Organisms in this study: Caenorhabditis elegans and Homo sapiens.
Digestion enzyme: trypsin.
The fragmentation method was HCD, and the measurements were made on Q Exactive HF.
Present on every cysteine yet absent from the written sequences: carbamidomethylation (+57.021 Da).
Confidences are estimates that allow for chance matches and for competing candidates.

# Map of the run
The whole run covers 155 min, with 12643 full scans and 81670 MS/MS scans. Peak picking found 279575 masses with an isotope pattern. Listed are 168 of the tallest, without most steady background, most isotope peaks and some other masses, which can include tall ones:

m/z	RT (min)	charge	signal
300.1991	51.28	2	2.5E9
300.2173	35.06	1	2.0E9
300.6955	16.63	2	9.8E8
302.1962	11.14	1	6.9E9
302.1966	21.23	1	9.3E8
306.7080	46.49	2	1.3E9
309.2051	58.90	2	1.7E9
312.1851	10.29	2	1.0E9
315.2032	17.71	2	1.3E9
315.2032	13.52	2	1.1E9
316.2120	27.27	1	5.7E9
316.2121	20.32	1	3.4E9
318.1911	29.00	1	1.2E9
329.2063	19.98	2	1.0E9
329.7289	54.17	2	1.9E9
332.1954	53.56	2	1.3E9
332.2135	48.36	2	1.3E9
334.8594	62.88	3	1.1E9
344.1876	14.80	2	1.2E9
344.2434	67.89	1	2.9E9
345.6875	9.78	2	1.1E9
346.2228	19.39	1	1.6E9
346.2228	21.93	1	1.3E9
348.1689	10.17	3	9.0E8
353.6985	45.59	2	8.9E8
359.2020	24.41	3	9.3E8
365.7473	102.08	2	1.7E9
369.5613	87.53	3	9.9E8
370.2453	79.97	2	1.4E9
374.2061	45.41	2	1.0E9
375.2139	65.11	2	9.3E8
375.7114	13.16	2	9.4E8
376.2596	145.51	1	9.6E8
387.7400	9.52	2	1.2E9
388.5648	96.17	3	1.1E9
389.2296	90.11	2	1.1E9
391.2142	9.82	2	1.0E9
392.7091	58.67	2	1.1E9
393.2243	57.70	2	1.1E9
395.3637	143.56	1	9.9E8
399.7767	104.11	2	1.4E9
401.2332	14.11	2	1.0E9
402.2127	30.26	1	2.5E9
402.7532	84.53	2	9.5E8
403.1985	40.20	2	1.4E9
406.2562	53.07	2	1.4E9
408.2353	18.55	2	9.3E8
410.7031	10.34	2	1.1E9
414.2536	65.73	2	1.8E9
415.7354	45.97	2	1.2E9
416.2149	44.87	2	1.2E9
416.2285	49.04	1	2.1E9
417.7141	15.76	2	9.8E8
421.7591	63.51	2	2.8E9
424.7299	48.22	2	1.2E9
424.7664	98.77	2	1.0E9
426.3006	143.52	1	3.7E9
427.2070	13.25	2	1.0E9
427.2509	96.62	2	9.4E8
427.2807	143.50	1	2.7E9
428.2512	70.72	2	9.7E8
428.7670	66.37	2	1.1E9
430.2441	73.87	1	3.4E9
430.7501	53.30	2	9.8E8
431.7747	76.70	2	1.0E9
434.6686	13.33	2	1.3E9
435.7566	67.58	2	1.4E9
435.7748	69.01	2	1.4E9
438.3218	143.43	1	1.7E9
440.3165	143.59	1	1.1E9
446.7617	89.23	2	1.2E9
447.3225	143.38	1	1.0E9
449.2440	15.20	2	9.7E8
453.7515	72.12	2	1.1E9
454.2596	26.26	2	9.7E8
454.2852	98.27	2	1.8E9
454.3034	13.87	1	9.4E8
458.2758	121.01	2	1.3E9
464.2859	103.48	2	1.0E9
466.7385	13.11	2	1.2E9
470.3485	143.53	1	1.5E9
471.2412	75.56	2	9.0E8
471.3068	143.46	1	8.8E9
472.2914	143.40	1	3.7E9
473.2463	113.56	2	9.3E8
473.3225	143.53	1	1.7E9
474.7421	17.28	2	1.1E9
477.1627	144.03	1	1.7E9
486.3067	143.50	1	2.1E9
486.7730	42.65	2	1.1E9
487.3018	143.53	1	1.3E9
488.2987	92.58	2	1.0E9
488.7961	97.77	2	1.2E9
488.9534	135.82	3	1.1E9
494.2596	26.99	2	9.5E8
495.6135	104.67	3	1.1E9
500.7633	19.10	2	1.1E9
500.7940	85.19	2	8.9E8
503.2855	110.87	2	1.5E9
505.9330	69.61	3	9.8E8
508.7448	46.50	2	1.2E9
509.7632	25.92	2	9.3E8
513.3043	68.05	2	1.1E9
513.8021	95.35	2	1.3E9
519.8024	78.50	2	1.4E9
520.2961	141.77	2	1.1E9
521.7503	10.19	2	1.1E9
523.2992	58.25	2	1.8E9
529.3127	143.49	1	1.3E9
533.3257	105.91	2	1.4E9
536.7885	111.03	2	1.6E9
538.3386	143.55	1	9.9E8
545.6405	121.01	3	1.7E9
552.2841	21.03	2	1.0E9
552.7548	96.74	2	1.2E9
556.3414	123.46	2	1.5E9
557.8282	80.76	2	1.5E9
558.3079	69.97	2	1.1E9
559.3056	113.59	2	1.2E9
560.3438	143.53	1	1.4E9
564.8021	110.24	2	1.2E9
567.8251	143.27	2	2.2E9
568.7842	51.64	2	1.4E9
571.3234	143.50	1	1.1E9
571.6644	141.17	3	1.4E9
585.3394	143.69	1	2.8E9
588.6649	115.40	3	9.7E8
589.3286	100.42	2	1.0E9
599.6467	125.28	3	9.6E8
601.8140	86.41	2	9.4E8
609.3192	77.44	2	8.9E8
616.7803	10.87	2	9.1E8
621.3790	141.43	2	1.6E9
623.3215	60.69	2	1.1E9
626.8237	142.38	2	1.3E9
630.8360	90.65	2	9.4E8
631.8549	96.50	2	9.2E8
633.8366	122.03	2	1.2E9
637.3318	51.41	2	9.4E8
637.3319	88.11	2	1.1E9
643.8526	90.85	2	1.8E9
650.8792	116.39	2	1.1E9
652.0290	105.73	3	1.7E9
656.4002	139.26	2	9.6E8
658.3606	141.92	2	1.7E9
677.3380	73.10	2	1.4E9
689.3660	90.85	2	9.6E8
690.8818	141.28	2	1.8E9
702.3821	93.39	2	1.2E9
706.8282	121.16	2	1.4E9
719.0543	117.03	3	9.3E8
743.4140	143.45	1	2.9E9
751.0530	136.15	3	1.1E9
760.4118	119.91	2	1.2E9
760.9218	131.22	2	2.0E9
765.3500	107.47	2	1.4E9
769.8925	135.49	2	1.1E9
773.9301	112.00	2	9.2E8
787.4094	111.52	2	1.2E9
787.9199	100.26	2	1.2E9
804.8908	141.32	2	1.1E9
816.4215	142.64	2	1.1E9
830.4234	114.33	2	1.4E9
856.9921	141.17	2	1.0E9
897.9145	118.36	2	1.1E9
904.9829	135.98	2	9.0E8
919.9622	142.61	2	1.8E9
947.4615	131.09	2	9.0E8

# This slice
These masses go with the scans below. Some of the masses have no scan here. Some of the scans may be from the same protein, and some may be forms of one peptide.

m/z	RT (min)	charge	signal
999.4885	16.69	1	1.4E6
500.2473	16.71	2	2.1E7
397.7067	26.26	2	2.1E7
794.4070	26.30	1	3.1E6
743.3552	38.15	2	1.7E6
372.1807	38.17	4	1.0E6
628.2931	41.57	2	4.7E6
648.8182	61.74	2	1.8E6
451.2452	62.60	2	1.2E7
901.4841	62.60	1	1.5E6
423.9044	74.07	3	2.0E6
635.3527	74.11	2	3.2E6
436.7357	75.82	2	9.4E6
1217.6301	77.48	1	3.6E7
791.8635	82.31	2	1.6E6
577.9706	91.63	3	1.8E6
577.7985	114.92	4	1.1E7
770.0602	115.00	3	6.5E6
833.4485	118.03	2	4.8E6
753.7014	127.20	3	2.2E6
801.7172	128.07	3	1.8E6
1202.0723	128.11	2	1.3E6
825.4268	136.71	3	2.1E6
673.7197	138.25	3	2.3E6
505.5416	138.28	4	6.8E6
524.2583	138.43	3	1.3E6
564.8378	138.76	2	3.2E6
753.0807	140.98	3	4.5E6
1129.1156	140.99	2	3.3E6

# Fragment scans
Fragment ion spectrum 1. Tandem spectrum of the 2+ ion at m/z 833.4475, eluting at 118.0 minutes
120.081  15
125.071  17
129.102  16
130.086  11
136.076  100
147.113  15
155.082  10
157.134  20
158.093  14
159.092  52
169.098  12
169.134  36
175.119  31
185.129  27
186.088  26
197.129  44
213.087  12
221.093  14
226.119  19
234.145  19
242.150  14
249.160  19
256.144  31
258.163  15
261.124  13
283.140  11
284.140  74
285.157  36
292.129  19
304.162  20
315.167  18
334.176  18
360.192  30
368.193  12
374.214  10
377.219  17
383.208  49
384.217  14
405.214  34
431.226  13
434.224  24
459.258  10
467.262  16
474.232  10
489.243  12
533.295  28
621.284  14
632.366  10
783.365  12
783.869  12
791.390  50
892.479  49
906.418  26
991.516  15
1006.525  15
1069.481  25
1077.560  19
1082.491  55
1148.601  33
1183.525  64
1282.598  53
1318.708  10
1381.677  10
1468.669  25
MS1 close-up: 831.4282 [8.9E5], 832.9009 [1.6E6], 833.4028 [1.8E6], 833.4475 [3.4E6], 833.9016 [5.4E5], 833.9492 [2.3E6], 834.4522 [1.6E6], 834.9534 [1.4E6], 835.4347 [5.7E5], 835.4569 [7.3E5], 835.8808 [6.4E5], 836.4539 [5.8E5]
Annotated peaks: 147.113 -> y1+ +K, 234.145 -> y2+ +S, 434.224 -> y4+ +AE, 533.295 -> y5+ +V, 632.366 -> y6+ +V, 892.479 -> y8+ +PY, 1006.525 -> y9+ +N, 1077.560 -> y10+ +A, 1148.601 -> y11+ +A, 1318.708 -> y13+ +GI, 185.129 -> b2+ +LA, 405.214 -> b4+ +YG, 129.102 -> y1-H2O+, 130.086 -> y1-NH3+, 157.134 -> a2+, 377.219 -> a4+, 242.150 -> internal GIA, 283.140 -> internal ANP, 292.129 -> internal AYG, 334.176 -> internal YGI, 360.192 -> internal PYV, 459.258 -> internal PYVV, 474.232 -> internal NPYV, 136.076 -> Y immonium
Rank 1: LAYGIAANPYVVAESK (0.99)
Protein: ENhancer of Uncoordination (enu-3.2, Q18507)
Likely interfering peptide: VPWVNYDGLTSEER/2 at m/z 832.90, with 175.119 -> y1+, 197.129 -> b2+, 304.162 -> y2+, 383.208 -> b3+, 621.284 -> y5+, 791.390 -> y7+, 906.418 -> y8+, 1069.481 -> y9+, 1183.525 -> y10+, 1282.598 -> y11+, 1468.669 -> y12+

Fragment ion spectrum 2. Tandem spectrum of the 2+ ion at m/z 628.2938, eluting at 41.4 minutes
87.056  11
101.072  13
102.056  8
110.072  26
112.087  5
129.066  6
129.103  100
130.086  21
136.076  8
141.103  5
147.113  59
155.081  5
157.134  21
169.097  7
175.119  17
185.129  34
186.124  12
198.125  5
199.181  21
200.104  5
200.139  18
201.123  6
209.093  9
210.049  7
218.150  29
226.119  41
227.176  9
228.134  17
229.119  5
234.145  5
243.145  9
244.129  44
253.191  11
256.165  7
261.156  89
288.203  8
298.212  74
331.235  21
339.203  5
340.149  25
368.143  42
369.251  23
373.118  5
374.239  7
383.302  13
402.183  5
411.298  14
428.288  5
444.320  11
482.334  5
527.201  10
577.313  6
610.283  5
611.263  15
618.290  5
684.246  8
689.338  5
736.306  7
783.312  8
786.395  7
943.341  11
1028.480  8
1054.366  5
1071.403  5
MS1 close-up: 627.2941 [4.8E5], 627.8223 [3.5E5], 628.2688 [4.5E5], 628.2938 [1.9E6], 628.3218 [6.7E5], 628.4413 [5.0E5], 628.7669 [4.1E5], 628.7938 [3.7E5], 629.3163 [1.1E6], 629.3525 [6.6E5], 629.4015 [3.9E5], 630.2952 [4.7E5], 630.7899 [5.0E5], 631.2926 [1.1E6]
Annotated peaks: no ion series assigned
Rank 1: unidentified

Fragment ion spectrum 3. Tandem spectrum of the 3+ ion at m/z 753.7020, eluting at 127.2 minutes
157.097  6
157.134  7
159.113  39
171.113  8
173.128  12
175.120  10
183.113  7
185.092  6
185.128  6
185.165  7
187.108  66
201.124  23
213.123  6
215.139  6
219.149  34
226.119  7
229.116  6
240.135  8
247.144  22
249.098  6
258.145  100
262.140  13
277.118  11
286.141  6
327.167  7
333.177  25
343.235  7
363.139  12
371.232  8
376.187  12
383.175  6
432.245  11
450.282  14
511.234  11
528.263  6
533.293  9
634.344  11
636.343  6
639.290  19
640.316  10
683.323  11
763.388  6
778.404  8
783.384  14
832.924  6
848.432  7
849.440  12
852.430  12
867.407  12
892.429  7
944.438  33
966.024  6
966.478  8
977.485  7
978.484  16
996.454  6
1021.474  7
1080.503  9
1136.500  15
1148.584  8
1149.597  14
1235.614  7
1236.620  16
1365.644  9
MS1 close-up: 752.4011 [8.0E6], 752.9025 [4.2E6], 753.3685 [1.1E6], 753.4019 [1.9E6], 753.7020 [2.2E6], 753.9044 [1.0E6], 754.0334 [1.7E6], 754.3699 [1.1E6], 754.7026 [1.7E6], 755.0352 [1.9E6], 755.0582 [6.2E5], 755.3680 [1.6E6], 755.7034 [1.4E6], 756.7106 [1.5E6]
Annotated peaks: 262.140 -> y2+ +DK, 333.177 -> y3+ +A, 432.245 -> y4+ +V, 533.293 -> y5+ +T, 634.344 -> y6+ +T, 763.388 -> y7+ +E, 892.429 -> y8+ +E, 1021.474 -> y9+ +E, 511.234 -> y9++, 1136.500 -> y10+ +D, 944.438 -> y17++, 187.108 -> b2+ +SV, 258.145 -> b3+ +A, 371.232 -> b4+ +L, 240.135 -> b3-H2O+, 159.113 -> a2+, 343.235 -> a4+, 157.134 -> internal AL-CO, 171.113 -> internal VA, 173.128 -> internal TV-CO, 183.113 -> internal TV-H2O, 185.128 -> internal AL, 201.124 -> internal TV, 286.141 -> internal VAD, 383.175 -> internal PPGM, 639.290 -> internal PPGMQQ
Rank 1: SVALPPGMQQIDEEETTVADK at M+1 (0.99)
Protein: Guanyl-specific ribonuclease pgl-1 (pgl-1, Q9TZQ3)

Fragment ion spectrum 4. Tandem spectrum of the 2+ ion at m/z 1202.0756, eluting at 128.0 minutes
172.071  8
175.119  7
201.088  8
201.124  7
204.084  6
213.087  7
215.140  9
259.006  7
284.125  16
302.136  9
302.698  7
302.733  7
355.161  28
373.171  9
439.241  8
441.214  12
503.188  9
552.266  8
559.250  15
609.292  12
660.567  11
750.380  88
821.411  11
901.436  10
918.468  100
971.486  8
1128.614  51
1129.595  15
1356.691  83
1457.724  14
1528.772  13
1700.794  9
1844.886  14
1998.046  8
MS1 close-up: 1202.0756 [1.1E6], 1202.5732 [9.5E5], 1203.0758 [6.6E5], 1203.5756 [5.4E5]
Annotated peaks: 750.380 -> y6+, 821.411 -> y7+ +A, 918.468 -> y8+ +P, 1128.614 -> y10+ +PL, 1356.691 -> y12+ +PM, 1457.724 -> y13+ +T, 1528.772 -> y14+ +A, 1844.886 -> y18+, 201.088 -> b2+ +AE, 302.136 -> b3+ +T, 373.171 -> b4+ +A, 559.250 -> b5+ +W, 901.436 -> y8-NH3+, 284.125 -> b3-H2O+, 355.161 -> b4-H2O+, 439.241 -> internal PMPL
Rank 1: AETAWGSGDATPMPLPAPTNQYK (0.99)
Protein: Guanyl-specific ribonuclease pgl-1 (pgl-1, Q9TZQ3)

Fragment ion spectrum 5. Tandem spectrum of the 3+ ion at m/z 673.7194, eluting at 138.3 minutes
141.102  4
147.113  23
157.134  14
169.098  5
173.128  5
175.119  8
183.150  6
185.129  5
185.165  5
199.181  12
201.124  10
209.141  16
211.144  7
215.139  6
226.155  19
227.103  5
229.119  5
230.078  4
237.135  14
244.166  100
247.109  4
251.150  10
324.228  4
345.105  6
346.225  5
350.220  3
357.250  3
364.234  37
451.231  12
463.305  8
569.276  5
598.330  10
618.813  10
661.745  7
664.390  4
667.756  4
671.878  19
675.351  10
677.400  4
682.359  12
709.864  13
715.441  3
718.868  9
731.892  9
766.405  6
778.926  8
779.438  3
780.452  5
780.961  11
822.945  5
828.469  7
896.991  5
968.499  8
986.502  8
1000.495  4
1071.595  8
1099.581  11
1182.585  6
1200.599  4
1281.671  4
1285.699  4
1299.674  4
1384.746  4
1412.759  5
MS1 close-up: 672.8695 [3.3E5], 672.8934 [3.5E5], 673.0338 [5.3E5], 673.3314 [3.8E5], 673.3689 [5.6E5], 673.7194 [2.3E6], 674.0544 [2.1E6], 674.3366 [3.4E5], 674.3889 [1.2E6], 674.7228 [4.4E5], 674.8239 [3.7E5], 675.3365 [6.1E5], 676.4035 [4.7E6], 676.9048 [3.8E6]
Annotated peaks: 147.113 -> y1+ +K, 244.166 -> y2+ +P, 357.250 -> y3+ +I, 671.878 -> y12++, 778.926 -> y14++ +VD, 896.991 -> y16++ +HV, 598.330 -> y16+++, 364.234 -> b3+ +ILH, 463.305 -> b4+ +V, 677.400 -> b6+ +VD, 682.359 -> b12++, 731.892 -> b13++ +V, 226.155 -> y2-H2O+, 346.225 -> b3-H2O+, 779.438 -> b14-H2O++, 822.945 -> b15-H2O++, 199.181 -> a2+, 173.128 -> internal LS-CO, 183.150 -> internal IP-CO, 201.124 -> internal LS, 209.141 -> internal HV-CO, 211.144 -> internal IP, 230.078 -> internal DN, 237.135 -> internal HV, 251.150 -> internal LH, 350.220 -> internal LHV, 451.231 -> internal HVVD
Rank 1: ILHVVDPFRGDNVLSIPK (0.99)
Protein: 4Fe-4S ferredoxin-type domain-containing protein (cid-1, Q09409)

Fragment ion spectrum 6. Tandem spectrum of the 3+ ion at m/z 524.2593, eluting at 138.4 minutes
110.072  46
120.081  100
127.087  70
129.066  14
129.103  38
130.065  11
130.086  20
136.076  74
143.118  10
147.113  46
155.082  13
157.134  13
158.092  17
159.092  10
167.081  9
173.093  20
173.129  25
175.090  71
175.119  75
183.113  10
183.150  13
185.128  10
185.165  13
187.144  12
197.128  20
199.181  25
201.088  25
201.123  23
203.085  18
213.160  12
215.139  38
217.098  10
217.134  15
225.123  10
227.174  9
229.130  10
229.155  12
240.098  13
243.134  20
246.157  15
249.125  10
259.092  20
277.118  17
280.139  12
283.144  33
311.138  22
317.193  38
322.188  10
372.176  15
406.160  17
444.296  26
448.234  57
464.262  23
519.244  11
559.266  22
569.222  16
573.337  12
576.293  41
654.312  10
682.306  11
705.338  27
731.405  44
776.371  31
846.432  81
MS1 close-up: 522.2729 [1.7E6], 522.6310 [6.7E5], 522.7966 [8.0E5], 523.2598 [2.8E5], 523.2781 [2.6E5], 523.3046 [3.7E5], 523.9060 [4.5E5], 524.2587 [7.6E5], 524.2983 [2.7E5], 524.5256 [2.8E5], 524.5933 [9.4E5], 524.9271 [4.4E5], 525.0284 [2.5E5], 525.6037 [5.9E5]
Annotated peaks: 175.119 -> y1+ +R, 246.157 -> y2+ +A, 317.193 -> y3+ +A, 448.234 -> y4+ +M, 576.293 -> y5+ +Q, 705.338 -> y6+ +E, 776.371 -> y7+ +A, 311.138 -> b2+ +YF, 569.222 -> b4+ +EE, 682.306 -> b5+ +L, 158.092 -> y1-NH3+, 229.130 -> y2-NH3+, 559.266 -> y5-NH3+, 280.139 -> y5-NH3++, 283.144 -> a2+, 654.312 -> a5+, 372.176 -> internal EEL, 406.160 -> internal FEE, 519.244 -> internal FEEL, 120.081 -> F immonium, 136.076 -> Y immonium
Rank 1: YFEELIAEQMAAR (0.99)
Protein: ENhancer of Uncoordination (enu-3.2, Q18507)

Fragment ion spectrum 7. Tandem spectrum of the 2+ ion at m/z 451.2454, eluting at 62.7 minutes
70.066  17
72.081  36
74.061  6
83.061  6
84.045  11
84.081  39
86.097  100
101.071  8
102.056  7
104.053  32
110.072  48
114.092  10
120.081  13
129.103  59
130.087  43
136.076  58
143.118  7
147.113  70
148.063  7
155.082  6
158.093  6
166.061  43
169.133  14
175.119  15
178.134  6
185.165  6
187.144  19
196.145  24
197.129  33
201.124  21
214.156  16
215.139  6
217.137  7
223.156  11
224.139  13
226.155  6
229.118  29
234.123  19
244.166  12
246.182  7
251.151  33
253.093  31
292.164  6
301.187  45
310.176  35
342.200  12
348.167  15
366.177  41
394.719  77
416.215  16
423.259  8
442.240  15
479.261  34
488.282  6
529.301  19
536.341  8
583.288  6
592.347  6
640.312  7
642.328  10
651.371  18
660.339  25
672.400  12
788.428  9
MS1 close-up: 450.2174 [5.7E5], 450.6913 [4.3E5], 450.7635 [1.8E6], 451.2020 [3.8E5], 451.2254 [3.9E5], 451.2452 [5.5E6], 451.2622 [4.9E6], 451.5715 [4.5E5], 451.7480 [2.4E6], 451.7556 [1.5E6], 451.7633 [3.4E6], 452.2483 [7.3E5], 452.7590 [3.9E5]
Annotated peaks: 147.113 -> y1+ +K, 244.166 -> y2+ +P, 301.187 -> y3+ +G, 416.215 -> y4+ +D, 529.301 -> y5+ +L, 660.339 -> y6+ +M, 129.103 -> y1-H2O+, 130.087 -> y1-NH3+, 226.155 -> y2-H2O+, 642.328 -> y6-H2O+, 224.139 -> b2-H2O+, 583.288 -> b5-H2O+, 640.312 -> b6-H2O+, 101.071 -> a1+, 214.156 -> a2+, 442.240 -> precursor-H2O++, 70.066 -> P immonium, 84.045 -> Q-NH3 immonium, 84.081 -> K-NH3 immonium, 86.097 -> L/I immonium, 104.053 -> M immonium
Rank 1: QLMLDGPK (0.99)
Protein: Guanyl-specific ribonuclease pgl-1 (pgl-1, Q9TZQ3)

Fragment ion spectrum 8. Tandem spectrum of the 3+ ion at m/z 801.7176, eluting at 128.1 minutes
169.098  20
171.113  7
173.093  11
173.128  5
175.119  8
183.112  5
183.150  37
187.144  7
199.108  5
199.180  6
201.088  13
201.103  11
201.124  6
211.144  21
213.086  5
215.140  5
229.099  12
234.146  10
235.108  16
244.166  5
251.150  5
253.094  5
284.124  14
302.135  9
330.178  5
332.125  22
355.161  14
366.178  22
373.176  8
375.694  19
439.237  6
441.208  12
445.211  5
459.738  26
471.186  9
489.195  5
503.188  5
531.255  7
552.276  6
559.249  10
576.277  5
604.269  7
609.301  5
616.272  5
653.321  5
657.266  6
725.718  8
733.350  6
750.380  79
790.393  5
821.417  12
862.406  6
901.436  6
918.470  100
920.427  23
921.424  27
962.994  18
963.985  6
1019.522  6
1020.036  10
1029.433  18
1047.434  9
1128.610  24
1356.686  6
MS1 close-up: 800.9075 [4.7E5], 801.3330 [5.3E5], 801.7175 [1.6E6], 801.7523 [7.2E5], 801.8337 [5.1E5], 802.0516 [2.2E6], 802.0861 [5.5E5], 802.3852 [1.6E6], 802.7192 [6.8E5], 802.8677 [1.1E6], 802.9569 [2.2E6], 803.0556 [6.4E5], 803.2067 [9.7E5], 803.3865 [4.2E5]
The same neutral mass as scan 4, in a different charge state and at about the same time. The peaks in common include scan 4's b3+, b4+, b5+, y6+, y7+, y8+, y10+ and y12+.
Annotated peaks: 552.276 -> y4+, 653.321 -> y5+ +T, 750.380 -> y6+ +P, 375.694 -> y6++, 821.417 -> y7+ +A, 918.470 -> y8+ +P, 459.738 -> y8++, 1128.610 -> y10+ +PL, 1356.686 -> y12+ +PM, 201.088 -> b2+ +AE, 302.135 -> b3+ +T, 373.176 -> b4+ +A, 559.249 -> b5+ +W, 616.272 -> b6+ +G, 1047.434 -> b11+, 733.350 -> y6-NH3+, 901.436 -> y8-NH3+, 284.124 -> b3-H2O+, 355.161 -> b4-H2O+, 1029.433 -> b11-H2O+, 173.093 -> a2+, 531.255 -> a5+, 169.098 -> internal PA, 171.113 -> internal TP-CO, 183.150 -> internal PL-CO, 199.108 -> internal TP, 211.144 -> internal PL, 229.099 -> internal PM, 439.237 -> internal PMPL, 441.208 -> internal PTNQ, 604.269 -> internal PTNQY, 609.301 -> internal PAPTNQ
Rank 1: AETAWGSGDATPMPLPAPTNQYK (0.99)
Protein: Guanyl-specific ribonuclease pgl-1 (pgl-1, Q9TZQ3)

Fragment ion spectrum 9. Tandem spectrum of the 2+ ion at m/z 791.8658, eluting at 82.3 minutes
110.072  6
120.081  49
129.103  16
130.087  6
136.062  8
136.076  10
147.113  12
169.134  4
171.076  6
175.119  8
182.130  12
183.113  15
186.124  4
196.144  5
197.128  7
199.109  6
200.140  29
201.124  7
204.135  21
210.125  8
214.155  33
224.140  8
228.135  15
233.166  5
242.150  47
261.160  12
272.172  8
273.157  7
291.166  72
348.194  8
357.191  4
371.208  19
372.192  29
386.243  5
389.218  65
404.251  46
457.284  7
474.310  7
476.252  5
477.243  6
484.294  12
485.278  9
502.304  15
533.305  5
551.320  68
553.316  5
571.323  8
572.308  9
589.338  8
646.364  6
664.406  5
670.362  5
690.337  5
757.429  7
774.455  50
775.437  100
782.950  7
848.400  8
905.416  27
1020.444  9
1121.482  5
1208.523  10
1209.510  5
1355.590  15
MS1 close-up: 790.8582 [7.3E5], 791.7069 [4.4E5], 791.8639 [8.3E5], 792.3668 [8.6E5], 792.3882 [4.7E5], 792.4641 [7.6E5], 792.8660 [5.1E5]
Annotated peaks: 175.119 -> y1+ +R, 848.400 -> y7+, 905.416 -> y8+ +G, 1020.444 -> y9+ +D, 1121.482 -> y10+ +T, 1208.523 -> y11+ +S, 1355.590 -> y12+ +F, 228.135 -> b2+ +QV, 210.125 -> b2-H2O+, 357.191 -> b3-H2O+, 200.140 -> a2+, 120.081 -> F immonium
Rank 1: QVFSTDGPCIN[Deamidated]STR (0.35); else anything else (0.65)
Protein: Mitochondrial Ribosomal Protein, Large (mrpl-39, Q4W5T0), if the peptide is right

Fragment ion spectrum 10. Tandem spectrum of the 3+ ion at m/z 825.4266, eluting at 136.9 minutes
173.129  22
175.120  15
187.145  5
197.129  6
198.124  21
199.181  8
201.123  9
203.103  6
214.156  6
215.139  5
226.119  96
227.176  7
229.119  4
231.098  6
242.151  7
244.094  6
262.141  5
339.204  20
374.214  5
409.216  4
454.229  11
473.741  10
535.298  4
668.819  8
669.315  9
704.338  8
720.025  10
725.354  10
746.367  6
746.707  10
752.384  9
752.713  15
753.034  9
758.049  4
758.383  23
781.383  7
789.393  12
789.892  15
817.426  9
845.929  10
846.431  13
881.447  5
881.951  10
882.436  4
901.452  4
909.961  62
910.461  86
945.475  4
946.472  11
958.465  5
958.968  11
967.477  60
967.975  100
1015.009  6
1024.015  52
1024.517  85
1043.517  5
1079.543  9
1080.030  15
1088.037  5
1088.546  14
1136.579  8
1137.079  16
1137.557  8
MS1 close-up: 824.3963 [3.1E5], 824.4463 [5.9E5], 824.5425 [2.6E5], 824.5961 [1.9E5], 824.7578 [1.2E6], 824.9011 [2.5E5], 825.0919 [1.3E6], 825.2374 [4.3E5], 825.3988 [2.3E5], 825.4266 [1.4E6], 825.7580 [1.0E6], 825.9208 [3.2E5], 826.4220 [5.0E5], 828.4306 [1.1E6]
Annotated peaks: no ion series assigned
Rank 1: no peptide assigned

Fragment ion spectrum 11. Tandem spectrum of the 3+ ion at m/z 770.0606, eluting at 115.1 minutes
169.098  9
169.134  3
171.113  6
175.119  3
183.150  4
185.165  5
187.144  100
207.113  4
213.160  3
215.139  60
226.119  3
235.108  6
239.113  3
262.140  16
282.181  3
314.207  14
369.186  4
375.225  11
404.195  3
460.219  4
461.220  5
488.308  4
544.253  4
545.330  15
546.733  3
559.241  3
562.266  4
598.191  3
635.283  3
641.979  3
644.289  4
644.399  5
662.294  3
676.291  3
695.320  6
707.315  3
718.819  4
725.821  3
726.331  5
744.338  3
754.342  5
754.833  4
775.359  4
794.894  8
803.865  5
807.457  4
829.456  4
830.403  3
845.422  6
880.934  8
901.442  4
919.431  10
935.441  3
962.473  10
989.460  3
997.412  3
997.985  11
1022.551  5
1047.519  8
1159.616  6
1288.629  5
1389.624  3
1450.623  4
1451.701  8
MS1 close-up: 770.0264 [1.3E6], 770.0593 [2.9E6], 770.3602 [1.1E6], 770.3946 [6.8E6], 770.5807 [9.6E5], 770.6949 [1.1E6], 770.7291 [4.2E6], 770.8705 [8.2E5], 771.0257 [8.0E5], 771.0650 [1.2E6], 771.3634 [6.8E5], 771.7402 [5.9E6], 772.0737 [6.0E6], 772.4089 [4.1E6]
Annotated peaks: 262.140 -> y2+ +DK, 375.225 -> y3+ +L, 488.308 -> y4+ +L, 545.330 -> y5+ +G, 644.399 -> y6+ +V, 807.457 -> y7+ +Y, 1022.551 -> y9+ +SQ, 1159.616 -> y10+ +H, 794.894 -> y13++ +HYE, 845.422 -> y14++ +T, 880.934 -> y15++ +A, 962.473 -> y16++ +Y, 997.985 -> y17++ +A, 1047.519 -> y18++ +V, 215.139 -> b2+ +TL, 314.207 -> b3+ +V, 187.144 -> a2+, 171.113 -> internal VA, 185.165 -> internal LV-CO, 207.113 -> internal AY-CO, 213.160 -> internal LV, 235.108 -> internal AY, 239.113 -> internal TH
Rank 1: TLVAYATHYEHSQYVGLLDK (0.99)
Protein: Conserved regulator of innate immunity protein 3 (cri-3, Q21018)

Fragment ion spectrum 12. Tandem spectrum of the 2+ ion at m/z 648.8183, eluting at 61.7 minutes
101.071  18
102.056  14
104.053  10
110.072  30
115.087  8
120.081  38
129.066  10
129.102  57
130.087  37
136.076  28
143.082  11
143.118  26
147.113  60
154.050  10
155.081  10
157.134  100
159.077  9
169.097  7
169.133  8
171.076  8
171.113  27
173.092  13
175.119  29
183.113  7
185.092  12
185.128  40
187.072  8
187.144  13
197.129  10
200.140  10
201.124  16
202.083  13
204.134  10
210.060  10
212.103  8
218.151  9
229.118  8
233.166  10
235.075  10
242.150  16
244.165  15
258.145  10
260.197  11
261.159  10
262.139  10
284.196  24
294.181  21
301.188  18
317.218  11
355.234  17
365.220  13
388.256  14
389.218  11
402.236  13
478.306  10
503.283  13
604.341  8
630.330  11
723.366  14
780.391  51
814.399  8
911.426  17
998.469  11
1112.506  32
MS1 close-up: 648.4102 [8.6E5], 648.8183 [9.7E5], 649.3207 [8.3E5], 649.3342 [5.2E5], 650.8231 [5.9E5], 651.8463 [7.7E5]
Annotated peaks: 147.113 -> y1+ +K, 244.165 -> y2+ +P, 301.188 -> y3+ +G, 402.236 -> y4+ +T, 503.283 -> y5+ +T, 723.366 -> y7+ +GY, 780.391 -> y8+ +G, 911.426 -> y9+ +M, 998.469 -> y10+ +S, 1112.506 -> y12+ +GG, 185.128 -> b2+ +AL, 242.150 -> b3+ +G, 129.102 -> y1-H2O+, 130.087 -> y1-NH3+, 157.134 -> a2+, 143.118 -> internal LG-CO, 155.081 -> internal GP, 159.077 -> internal TG, 171.113 -> internal LG, 202.083 -> internal GGS, 104.053 -> M immonium, 136.076 -> Y immonium
Rank 1: ALGGSMGGYTTGPK (0.99)
Protein: Aminotransferase class I/classII large domain-containing protein (CELE_T25B9.1, Q22768)

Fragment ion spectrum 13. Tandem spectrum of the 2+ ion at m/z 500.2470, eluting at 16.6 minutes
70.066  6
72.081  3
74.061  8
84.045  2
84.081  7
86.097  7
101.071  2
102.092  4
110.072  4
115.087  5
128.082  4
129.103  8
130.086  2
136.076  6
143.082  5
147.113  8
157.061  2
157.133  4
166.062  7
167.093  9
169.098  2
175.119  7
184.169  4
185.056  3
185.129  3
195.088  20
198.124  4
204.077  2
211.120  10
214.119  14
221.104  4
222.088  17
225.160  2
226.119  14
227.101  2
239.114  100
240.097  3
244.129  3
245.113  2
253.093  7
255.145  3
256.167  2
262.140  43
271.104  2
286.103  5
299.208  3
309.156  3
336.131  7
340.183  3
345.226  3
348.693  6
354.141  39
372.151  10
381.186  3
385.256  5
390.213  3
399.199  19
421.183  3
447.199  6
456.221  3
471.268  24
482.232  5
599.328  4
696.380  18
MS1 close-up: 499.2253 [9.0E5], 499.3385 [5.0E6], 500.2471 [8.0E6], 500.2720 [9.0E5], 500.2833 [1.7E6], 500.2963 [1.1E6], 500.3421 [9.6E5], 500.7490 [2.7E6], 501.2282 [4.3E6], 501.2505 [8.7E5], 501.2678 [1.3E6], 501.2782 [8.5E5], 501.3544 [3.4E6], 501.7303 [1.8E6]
Annotated peaks: 175.119 -> y1+ +R, 471.268 -> y4+ +PQA, 599.328 -> y5+ +Q, 696.380 -> y6+ +P, 348.693 -> y6++, 340.183 -> y6-NH3++, 390.213 -> y7-H2O++, 185.056 -> b2-H2O+, 286.103 -> b3-H2O+, 70.066 -> P immonium, 74.061 -> T immonium, 84.045 -> Q-NH3 immonium, 101.071 -> Q immonium
Rank 1: DSTPQPQAR (0.90)
Protein: Guanyl-specific ribonuclease pgl-1 (pgl-1, Q9TZQ3)

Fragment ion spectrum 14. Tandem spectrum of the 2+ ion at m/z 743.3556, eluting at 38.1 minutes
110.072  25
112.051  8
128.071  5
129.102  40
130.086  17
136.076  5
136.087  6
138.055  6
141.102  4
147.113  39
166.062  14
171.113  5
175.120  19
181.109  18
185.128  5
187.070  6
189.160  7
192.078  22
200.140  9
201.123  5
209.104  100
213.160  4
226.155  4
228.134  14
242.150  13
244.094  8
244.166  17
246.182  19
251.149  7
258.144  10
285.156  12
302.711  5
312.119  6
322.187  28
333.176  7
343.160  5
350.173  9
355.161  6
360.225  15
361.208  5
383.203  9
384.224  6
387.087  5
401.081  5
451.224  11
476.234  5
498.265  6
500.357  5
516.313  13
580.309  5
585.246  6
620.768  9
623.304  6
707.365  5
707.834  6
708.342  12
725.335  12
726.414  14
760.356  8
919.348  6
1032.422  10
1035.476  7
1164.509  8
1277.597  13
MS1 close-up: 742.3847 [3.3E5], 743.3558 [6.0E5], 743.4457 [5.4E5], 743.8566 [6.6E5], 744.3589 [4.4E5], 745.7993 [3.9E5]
Annotated peaks: 147.113 -> y1+ +K, 246.182 -> y2+ +V, 361.208 -> y3+ +D, 476.234 -> y4+ +D, 623.304 -> y5+ +F, 760.356 -> y6+ +H, 1035.476 -> y9+ +SST, 1164.509 -> y10+ +E, 1277.597 -> y11+ +L, 707.834 -> y12++ +H, 209.104 -> b2+ +AH, 322.187 -> b3+ +L, 451.224 -> b4+ +E, 620.768 -> b11++, 129.102 -> y1-H2O+, 130.086 -> y1-NH3+, 708.342 -> b7-H2O+, 181.109 -> a2+, 251.149 -> internal HL, 110.072 -> H immonium
Rank 1: AHLESSTHFDDVK (0.99)
Protein: 4Fe-4S ferredoxin-type domain-containing protein (cid-1, Q09409)

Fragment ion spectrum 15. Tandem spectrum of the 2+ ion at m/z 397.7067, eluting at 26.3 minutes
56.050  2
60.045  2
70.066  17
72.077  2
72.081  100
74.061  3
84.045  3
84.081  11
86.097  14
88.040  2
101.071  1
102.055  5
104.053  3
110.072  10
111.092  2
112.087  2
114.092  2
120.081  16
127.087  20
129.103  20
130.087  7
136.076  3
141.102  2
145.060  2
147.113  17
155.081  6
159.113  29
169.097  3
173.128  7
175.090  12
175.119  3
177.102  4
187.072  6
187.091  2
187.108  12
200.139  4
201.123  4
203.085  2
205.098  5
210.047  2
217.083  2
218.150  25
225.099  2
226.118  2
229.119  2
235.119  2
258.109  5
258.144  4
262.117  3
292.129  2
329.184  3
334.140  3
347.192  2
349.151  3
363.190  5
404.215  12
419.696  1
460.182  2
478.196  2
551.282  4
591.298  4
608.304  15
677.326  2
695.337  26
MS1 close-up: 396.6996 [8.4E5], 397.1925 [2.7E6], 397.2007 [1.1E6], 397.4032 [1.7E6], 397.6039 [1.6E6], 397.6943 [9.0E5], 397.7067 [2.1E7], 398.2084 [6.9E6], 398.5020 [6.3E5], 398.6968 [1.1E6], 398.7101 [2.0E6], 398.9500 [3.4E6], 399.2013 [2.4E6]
Annotated peaks: 147.113 -> y1+ +K, 218.150 -> y2+ +A, 347.192 -> y3+ +E, 404.215 -> y4+ +G, 551.282 -> y5+ +F, 608.304 -> y6+ +G, 695.337 -> y7+ +S, 187.108 -> b2+ +VS, 129.103 -> y1-H2O+, 130.087 -> y1-NH3+, 200.139 -> y2-H2O+, 201.123 -> y2-NH3+, 329.184 -> y3-H2O+, 677.326 -> y7-H2O+, 169.097 -> b2-H2O+, 226.118 -> b3-H2O+, 159.113 -> a2+, 145.060 -> internal SG, 177.102 -> internal GF-CO, 187.072 -> internal GE, 205.098 -> internal GF, 258.109 -> internal GEA, 262.117 -> internal GFG, 292.129 -> internal SGF, 334.140 -> internal FGE, 349.151 -> internal SGFG, 60.045 -> S immonium, 72.081 -> V immonium, 84.045 -> E-H2O immonium, 84.081 -> K-NH3 immonium, 102.055 -> E immonium, 120.081 -> F immonium
Rank 1: VSGFGEAK (0.99)
Protein: Guanyl-specific ribonuclease pgl-1 (pgl-1, Q9TZQ3)

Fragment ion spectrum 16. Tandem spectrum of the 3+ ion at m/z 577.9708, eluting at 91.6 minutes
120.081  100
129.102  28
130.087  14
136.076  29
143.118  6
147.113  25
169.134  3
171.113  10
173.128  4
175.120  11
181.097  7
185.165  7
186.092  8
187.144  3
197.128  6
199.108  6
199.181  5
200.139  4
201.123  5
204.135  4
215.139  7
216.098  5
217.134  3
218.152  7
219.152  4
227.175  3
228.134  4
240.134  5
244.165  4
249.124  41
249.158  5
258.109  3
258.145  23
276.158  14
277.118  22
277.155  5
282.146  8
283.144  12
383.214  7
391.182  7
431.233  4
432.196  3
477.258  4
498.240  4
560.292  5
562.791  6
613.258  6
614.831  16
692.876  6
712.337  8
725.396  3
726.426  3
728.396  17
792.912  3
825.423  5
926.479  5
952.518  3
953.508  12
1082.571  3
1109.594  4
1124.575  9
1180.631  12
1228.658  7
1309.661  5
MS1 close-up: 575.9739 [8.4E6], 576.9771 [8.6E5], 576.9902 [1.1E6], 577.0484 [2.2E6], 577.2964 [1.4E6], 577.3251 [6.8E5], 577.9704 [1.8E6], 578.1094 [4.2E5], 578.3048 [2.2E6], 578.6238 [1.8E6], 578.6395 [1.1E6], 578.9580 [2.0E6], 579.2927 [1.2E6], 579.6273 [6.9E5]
Annotated peaks: 147.113 -> y1+ +K, 276.158 -> y2+ +E, 391.182 -> y3+ +D, 1228.658 -> y10+, 692.876 -> y12++ +GV, 728.396 -> y13++ +A, 792.912 -> y14++ +E, 277.118 -> b2+ +FE, 129.102 -> y1-H2O+, 130.087 -> y1-NH3+, 258.145 -> y2-H2O+, 953.508 -> b9-H2O+, 477.258 -> b9-H2O++, 1082.571 -> b10-H2O+, 249.124 -> a2+, 169.134 -> internal VP-CO, 171.113 -> internal PT-CO, 181.097 -> internal PT-H2O, 197.128 -> internal VP, 199.108 -> internal PT, 228.134 -> internal AGV, 258.109 -> internal EQ, 725.396 -> internal PTRIEQ, 120.081 -> F immonium
Rank 1: FEAGVPTRIEQIDEK (0.99)
Protein: Thioredoxin reductase 1 (trxr-1, Q17745)

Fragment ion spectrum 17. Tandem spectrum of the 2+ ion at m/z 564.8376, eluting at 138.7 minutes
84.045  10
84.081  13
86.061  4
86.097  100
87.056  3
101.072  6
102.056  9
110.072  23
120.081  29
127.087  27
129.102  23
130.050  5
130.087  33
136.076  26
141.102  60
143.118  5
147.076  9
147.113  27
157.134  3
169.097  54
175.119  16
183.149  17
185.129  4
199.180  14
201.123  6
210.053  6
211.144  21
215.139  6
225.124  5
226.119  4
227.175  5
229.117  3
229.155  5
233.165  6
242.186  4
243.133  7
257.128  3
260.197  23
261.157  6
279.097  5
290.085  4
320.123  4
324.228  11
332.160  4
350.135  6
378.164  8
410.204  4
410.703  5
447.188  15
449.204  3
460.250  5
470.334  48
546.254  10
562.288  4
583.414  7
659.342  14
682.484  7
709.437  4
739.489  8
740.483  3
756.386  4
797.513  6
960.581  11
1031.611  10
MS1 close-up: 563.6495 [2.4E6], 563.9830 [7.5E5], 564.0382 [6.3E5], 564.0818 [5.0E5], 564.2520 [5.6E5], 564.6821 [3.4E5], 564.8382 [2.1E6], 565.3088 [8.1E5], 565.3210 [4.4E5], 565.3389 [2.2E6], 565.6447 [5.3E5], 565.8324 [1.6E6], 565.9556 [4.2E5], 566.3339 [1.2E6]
Annotated peaks: 147.113 -> y1+ +K, 260.197 -> y2+ +L, 470.334 -> y4+ +PI, 583.414 -> y5+ +L, 682.484 -> y6+ +V, 797.513 -> y7+ +D, 960.581 -> y8+ +Y, 1031.611 -> y9+ +A, 169.097 -> b2+ +PA, 332.160 -> b3+ +Y, 447.188 -> b4+ +D, 546.254 -> b5+ +V, 659.342 -> b6+ +L, 756.386 -> b7+ +P, 129.102 -> y1-H2O+, 130.087 -> y1-NH3+, 242.186 -> y2-H2O+, 141.102 -> a2+, 183.149 -> internal LP-CO, 199.180 -> internal IL-CO, 211.144 -> internal LP, 227.175 -> internal IL, 279.097 -> internal YD, 324.228 -> internal LPI, 350.135 -> internal AYD, 378.164 -> internal YDV, 449.204 -> internal AYDV, 84.081 -> K-NH3 immonium, 86.097 -> L/I immonium, 136.076 -> Y immonium
Rank 1: PAYDVLPILK (0.99)
Protein: Poly [ADP-ribose] polymerase tankyrase (tank-1, Q9TXQ1)

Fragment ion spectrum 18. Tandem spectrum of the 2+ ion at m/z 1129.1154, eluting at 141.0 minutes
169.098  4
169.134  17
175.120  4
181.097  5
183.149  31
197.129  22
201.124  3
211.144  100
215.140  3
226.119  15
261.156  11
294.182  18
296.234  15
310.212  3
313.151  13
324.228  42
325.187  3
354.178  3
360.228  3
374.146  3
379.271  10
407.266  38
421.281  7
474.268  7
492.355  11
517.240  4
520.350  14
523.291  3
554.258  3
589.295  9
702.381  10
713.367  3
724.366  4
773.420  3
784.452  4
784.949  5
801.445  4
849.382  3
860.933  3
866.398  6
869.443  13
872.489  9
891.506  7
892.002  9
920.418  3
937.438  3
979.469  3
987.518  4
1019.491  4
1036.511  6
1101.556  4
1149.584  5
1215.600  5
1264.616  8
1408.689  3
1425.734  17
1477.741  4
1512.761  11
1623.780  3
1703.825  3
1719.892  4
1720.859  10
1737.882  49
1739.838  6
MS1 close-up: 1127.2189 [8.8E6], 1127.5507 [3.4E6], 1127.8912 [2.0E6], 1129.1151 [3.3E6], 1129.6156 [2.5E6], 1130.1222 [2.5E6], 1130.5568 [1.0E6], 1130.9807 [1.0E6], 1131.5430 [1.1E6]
Annotated peaks: 261.156 -> y2+ +NK, 360.228 -> y3+ +V, 474.268 -> y4+ +N, 589.295 -> y5+ +D, 702.381 -> y6+ +I, 801.445 -> y7+ +V, 872.489 -> y8+ +A, 987.518 -> y9+ +D, 1101.556 -> y10+ +N, 1215.600 -> y11+ +N, 1425.734 -> y13+ +PL, 713.367 -> y13++, 1512.761 -> y14+ +S, 1737.882 -> y16+ +PQ, 869.443 -> y16++, 197.129 -> b2+ +PV, 294.182 -> b3+ +P, 407.266 -> b4+ +L, 520.350 -> b5+ +I, 1720.859 -> y16-NH3+, 860.933 -> y16-NH3++, 169.134 -> a2+, 379.271 -> a4+, 492.355 -> a5+, 183.149 -> internal PL-CO, 211.144 -> internal PL, 226.119 -> internal PQ, 310.212 -> internal VPL, 313.151 -> internal PQS, 324.228 -> internal PLI, 325.187 -> internal PLN, 421.281 -> internal PLIP, 523.291 -> internal PQSPL, 554.258 -> internal PLNND
Rank 1: PVPLIPQSPLNNDAVIDNVNK (0.99)
Protein: Guanyl-specific ribonuclease pgl-1 (pgl-1, Q9TZQ3)

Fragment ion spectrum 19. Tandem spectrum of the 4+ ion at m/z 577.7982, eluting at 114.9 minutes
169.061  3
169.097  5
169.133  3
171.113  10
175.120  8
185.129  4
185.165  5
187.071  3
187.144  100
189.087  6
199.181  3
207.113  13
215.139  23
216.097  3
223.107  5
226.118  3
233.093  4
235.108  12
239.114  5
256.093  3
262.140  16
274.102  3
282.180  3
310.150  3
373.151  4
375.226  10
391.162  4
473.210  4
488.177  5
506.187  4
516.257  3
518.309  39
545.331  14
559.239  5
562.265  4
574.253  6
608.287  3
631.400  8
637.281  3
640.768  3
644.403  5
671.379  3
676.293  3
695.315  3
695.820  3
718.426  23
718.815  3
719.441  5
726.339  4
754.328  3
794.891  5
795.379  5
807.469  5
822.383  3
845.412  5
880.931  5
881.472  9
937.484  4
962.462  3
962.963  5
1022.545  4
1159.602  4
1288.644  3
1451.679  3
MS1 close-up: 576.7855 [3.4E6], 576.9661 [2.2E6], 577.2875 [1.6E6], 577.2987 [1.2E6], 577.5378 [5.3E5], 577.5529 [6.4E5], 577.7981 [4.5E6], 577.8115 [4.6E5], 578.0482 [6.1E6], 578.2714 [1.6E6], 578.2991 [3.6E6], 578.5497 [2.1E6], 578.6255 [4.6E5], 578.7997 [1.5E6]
The same neutral mass as scan 11, in a different charge state and at about the same time. The peaks in common include scan 11's y6+, y7+, y9+, y10+, y13++, y14++, y15++ and y16++.
Annotated peaks: 262.140 -> y2+ +DK, 375.226 -> y3+ +L, 545.331 -> y5+ +GL, 644.403 -> y6+ +V, 807.469 -> y7+ +Y, 1022.545 -> y9+ +SQ, 1159.602 -> y10+ +H, 1288.644 -> y11+ +E, 794.891 -> y13++ +HY, 845.412 -> y14++ +T, 880.931 -> y15++ +A, 962.462 -> y16++ +Y, 215.139 -> b2+ +TL, 187.144 -> a2+, 171.113 -> internal VA, 207.113 -> internal AY-CO, 216.097 -> internal SQ, 235.108 -> internal AY, 239.114 -> internal TH, 310.150 -> internal ATH, 962.963 -> y16++ 13C
Rank 1: TLVAYATHYEHSQYVGLLDK (0.99)
Protein: Conserved regulator of innate immunity protein 3 (cri-3, Q21018)

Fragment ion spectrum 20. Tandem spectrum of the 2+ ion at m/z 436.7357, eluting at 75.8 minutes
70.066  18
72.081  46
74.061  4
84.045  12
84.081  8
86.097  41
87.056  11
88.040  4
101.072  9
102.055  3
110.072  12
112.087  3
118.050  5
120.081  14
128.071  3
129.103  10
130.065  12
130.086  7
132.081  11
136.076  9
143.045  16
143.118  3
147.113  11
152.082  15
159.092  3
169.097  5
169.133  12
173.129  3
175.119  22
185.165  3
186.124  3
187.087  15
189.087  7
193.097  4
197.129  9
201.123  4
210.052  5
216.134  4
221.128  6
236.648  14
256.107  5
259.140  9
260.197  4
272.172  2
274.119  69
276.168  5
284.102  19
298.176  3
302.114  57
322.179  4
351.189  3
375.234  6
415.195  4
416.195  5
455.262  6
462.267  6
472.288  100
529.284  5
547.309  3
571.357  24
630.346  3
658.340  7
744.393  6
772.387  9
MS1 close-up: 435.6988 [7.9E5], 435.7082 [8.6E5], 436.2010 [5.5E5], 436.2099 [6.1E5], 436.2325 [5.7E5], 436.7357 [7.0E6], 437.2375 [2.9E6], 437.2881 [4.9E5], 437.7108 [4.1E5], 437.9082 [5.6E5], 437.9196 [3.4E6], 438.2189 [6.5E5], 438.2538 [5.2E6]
Annotated peaks: 175.119 -> y1+ +R, 276.168 -> y2+ +T, 375.234 -> y3+ +V, 472.288 -> y4+ +P, 236.648 -> y4++, 571.357 -> y5+ +V, 302.114 -> b2+ +DW, 259.140 -> y2-NH3+, 455.262 -> y4-NH3+, 284.102 -> b2-H2O+, 88.040 -> a1+, 274.119 -> a2+, 169.133 -> internal VP-CO, 173.129 -> internal VT-CO, 197.129 -> internal VP, 201.123 -> internal VT, 298.176 -> internal PVT, 70.066 -> P immonium, 72.081 -> V immonium, 74.061 -> T immonium, 112.087 -> R-NH3 immonium, 159.092 -> W immonium
Rank 1: DWVPVTR (0.95)
Protein: DEAD-box ATP-dependent RNA helicase rde-12 (rde-12, P90897)

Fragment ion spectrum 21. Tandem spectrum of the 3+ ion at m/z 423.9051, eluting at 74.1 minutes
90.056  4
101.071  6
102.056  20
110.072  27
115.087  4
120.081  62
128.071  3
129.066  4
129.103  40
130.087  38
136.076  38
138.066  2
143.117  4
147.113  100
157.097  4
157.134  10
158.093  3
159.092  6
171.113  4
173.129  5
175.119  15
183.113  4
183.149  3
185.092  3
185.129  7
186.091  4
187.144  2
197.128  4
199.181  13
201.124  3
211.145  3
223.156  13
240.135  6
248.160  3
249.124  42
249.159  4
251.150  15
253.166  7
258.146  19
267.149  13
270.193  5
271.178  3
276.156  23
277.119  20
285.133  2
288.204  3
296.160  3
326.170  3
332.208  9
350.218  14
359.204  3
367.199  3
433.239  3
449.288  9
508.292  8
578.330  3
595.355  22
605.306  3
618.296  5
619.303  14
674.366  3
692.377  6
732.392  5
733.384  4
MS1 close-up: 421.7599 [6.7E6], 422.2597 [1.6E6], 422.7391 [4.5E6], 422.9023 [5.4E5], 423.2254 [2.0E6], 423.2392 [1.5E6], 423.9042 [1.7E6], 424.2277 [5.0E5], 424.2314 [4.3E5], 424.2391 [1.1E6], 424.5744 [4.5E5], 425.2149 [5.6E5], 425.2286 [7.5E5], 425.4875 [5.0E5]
Annotated peaks: 175.119 -> y1+ +R, 288.204 -> y2+ +I, 508.292 -> y4+ +GY, 692.377 -> y6+ +PS, 251.150 -> b2+ +HI, 350.218 -> b3+ +V, 449.288 -> b4+ +V, 578.330 -> b5+ +E, 158.093 -> y1-NH3+, 270.193 -> y2-H2O+, 271.178 -> y2-NH3+, 674.366 -> y6-H2O+, 332.208 -> b3-H2O+, 223.156 -> a2+, 326.170 -> internal VEP, 102.056 -> E immonium, 110.072 -> H immonium, 136.076 -> Y immonium
Rank 1: HIVVEPSGYIR (0.99)
Protein: Neurotransmitter-gated ion-channel ligand-binding domain-containing protein (lgc-34, O17274)

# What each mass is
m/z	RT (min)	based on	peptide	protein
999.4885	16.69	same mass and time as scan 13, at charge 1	DSTPQPQAR	pgl-1
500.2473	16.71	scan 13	DSTPQPQAR	pgl-1
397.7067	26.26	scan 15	VSGFGEAK	pgl-1
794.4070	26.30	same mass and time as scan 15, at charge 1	VSGFGEAK	pgl-1
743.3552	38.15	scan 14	AHLESSTHFDDVK	cid-1
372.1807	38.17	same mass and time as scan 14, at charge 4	AHLESSTHFDDVK	cid-1
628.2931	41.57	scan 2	unlabelled	-
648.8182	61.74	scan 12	ALGGSMGGYTTGPK	Aminotransferase class I/classII large domain-containing protein (Q22768)
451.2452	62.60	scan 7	QLMLDGPK	pgl-1
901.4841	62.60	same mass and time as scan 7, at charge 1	QLMLDGPK	pgl-1
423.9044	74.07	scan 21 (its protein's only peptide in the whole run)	HIVVEPSGYIR	lgc-34 (rests on one peptide)
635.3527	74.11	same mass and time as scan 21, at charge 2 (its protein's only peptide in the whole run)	HIVVEPSGYIR	lgc-34 (rests on one peptide)
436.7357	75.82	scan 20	DWVPVTR	rde-12
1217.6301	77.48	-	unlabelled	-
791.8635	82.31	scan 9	QVFSTDGPCIN[Deamidated]STR (only a guess)	mrpl-39, if the peptide is right
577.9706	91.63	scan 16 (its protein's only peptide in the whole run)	FEAGVPTRIEQIDEK	trxr-1 (rests on one peptide)
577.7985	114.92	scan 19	TLVAYATHYEHSQYVGLLDK	cri-3
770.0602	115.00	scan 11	TLVAYATHYEHSQYVGLLDK	cri-3
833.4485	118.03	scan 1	LAYGIAANPYVVAESK	enu-3.2
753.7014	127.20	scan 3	SVALPPGMQQIDEEETTVADK at M+1	pgl-1
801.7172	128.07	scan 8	AETAWGSGDATPMPLPAPTNQYK	pgl-1
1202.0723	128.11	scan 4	AETAWGSGDATPMPLPAPTNQYK	pgl-1
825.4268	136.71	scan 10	unlabelled	-
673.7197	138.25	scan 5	ILHVVDPFRGDNVLSIPK	cid-1
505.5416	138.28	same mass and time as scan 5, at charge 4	ILHVVDPFRGDNVLSIPK	cid-1
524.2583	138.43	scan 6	YFEELIAEQMAAR	enu-3.2
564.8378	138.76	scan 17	PAYDVLPILK	tank-1
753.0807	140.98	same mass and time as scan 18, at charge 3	PVPLIPQSPLNNDAVIDNVNK	pgl-1
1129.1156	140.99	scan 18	PVPLIPQSPLNNDAVIDNVNK	pgl-1

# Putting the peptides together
- Scans 1 and 6: 2 peptides of ENhancer of Uncoordination (enu-3.2, Q18507). These scans cover residues 141-153 and 174-189 of its 462 residues.
- Scans 3, 4, 7, 8, 13, 15 and 18: 6 peptides of Guanyl-specific ribonuclease pgl-1 (pgl-1, Q9TZQ3). These scans cover residues 206-213, 366-386 and 596-656 of its 730 residues.
- Scans 5 and 14: 2 peptides of 4Fe-4S ferredoxin-type domain-containing protein (cid-1, Q09409). These scans cover residues 289-301 and 614-631 of its 1425 residues.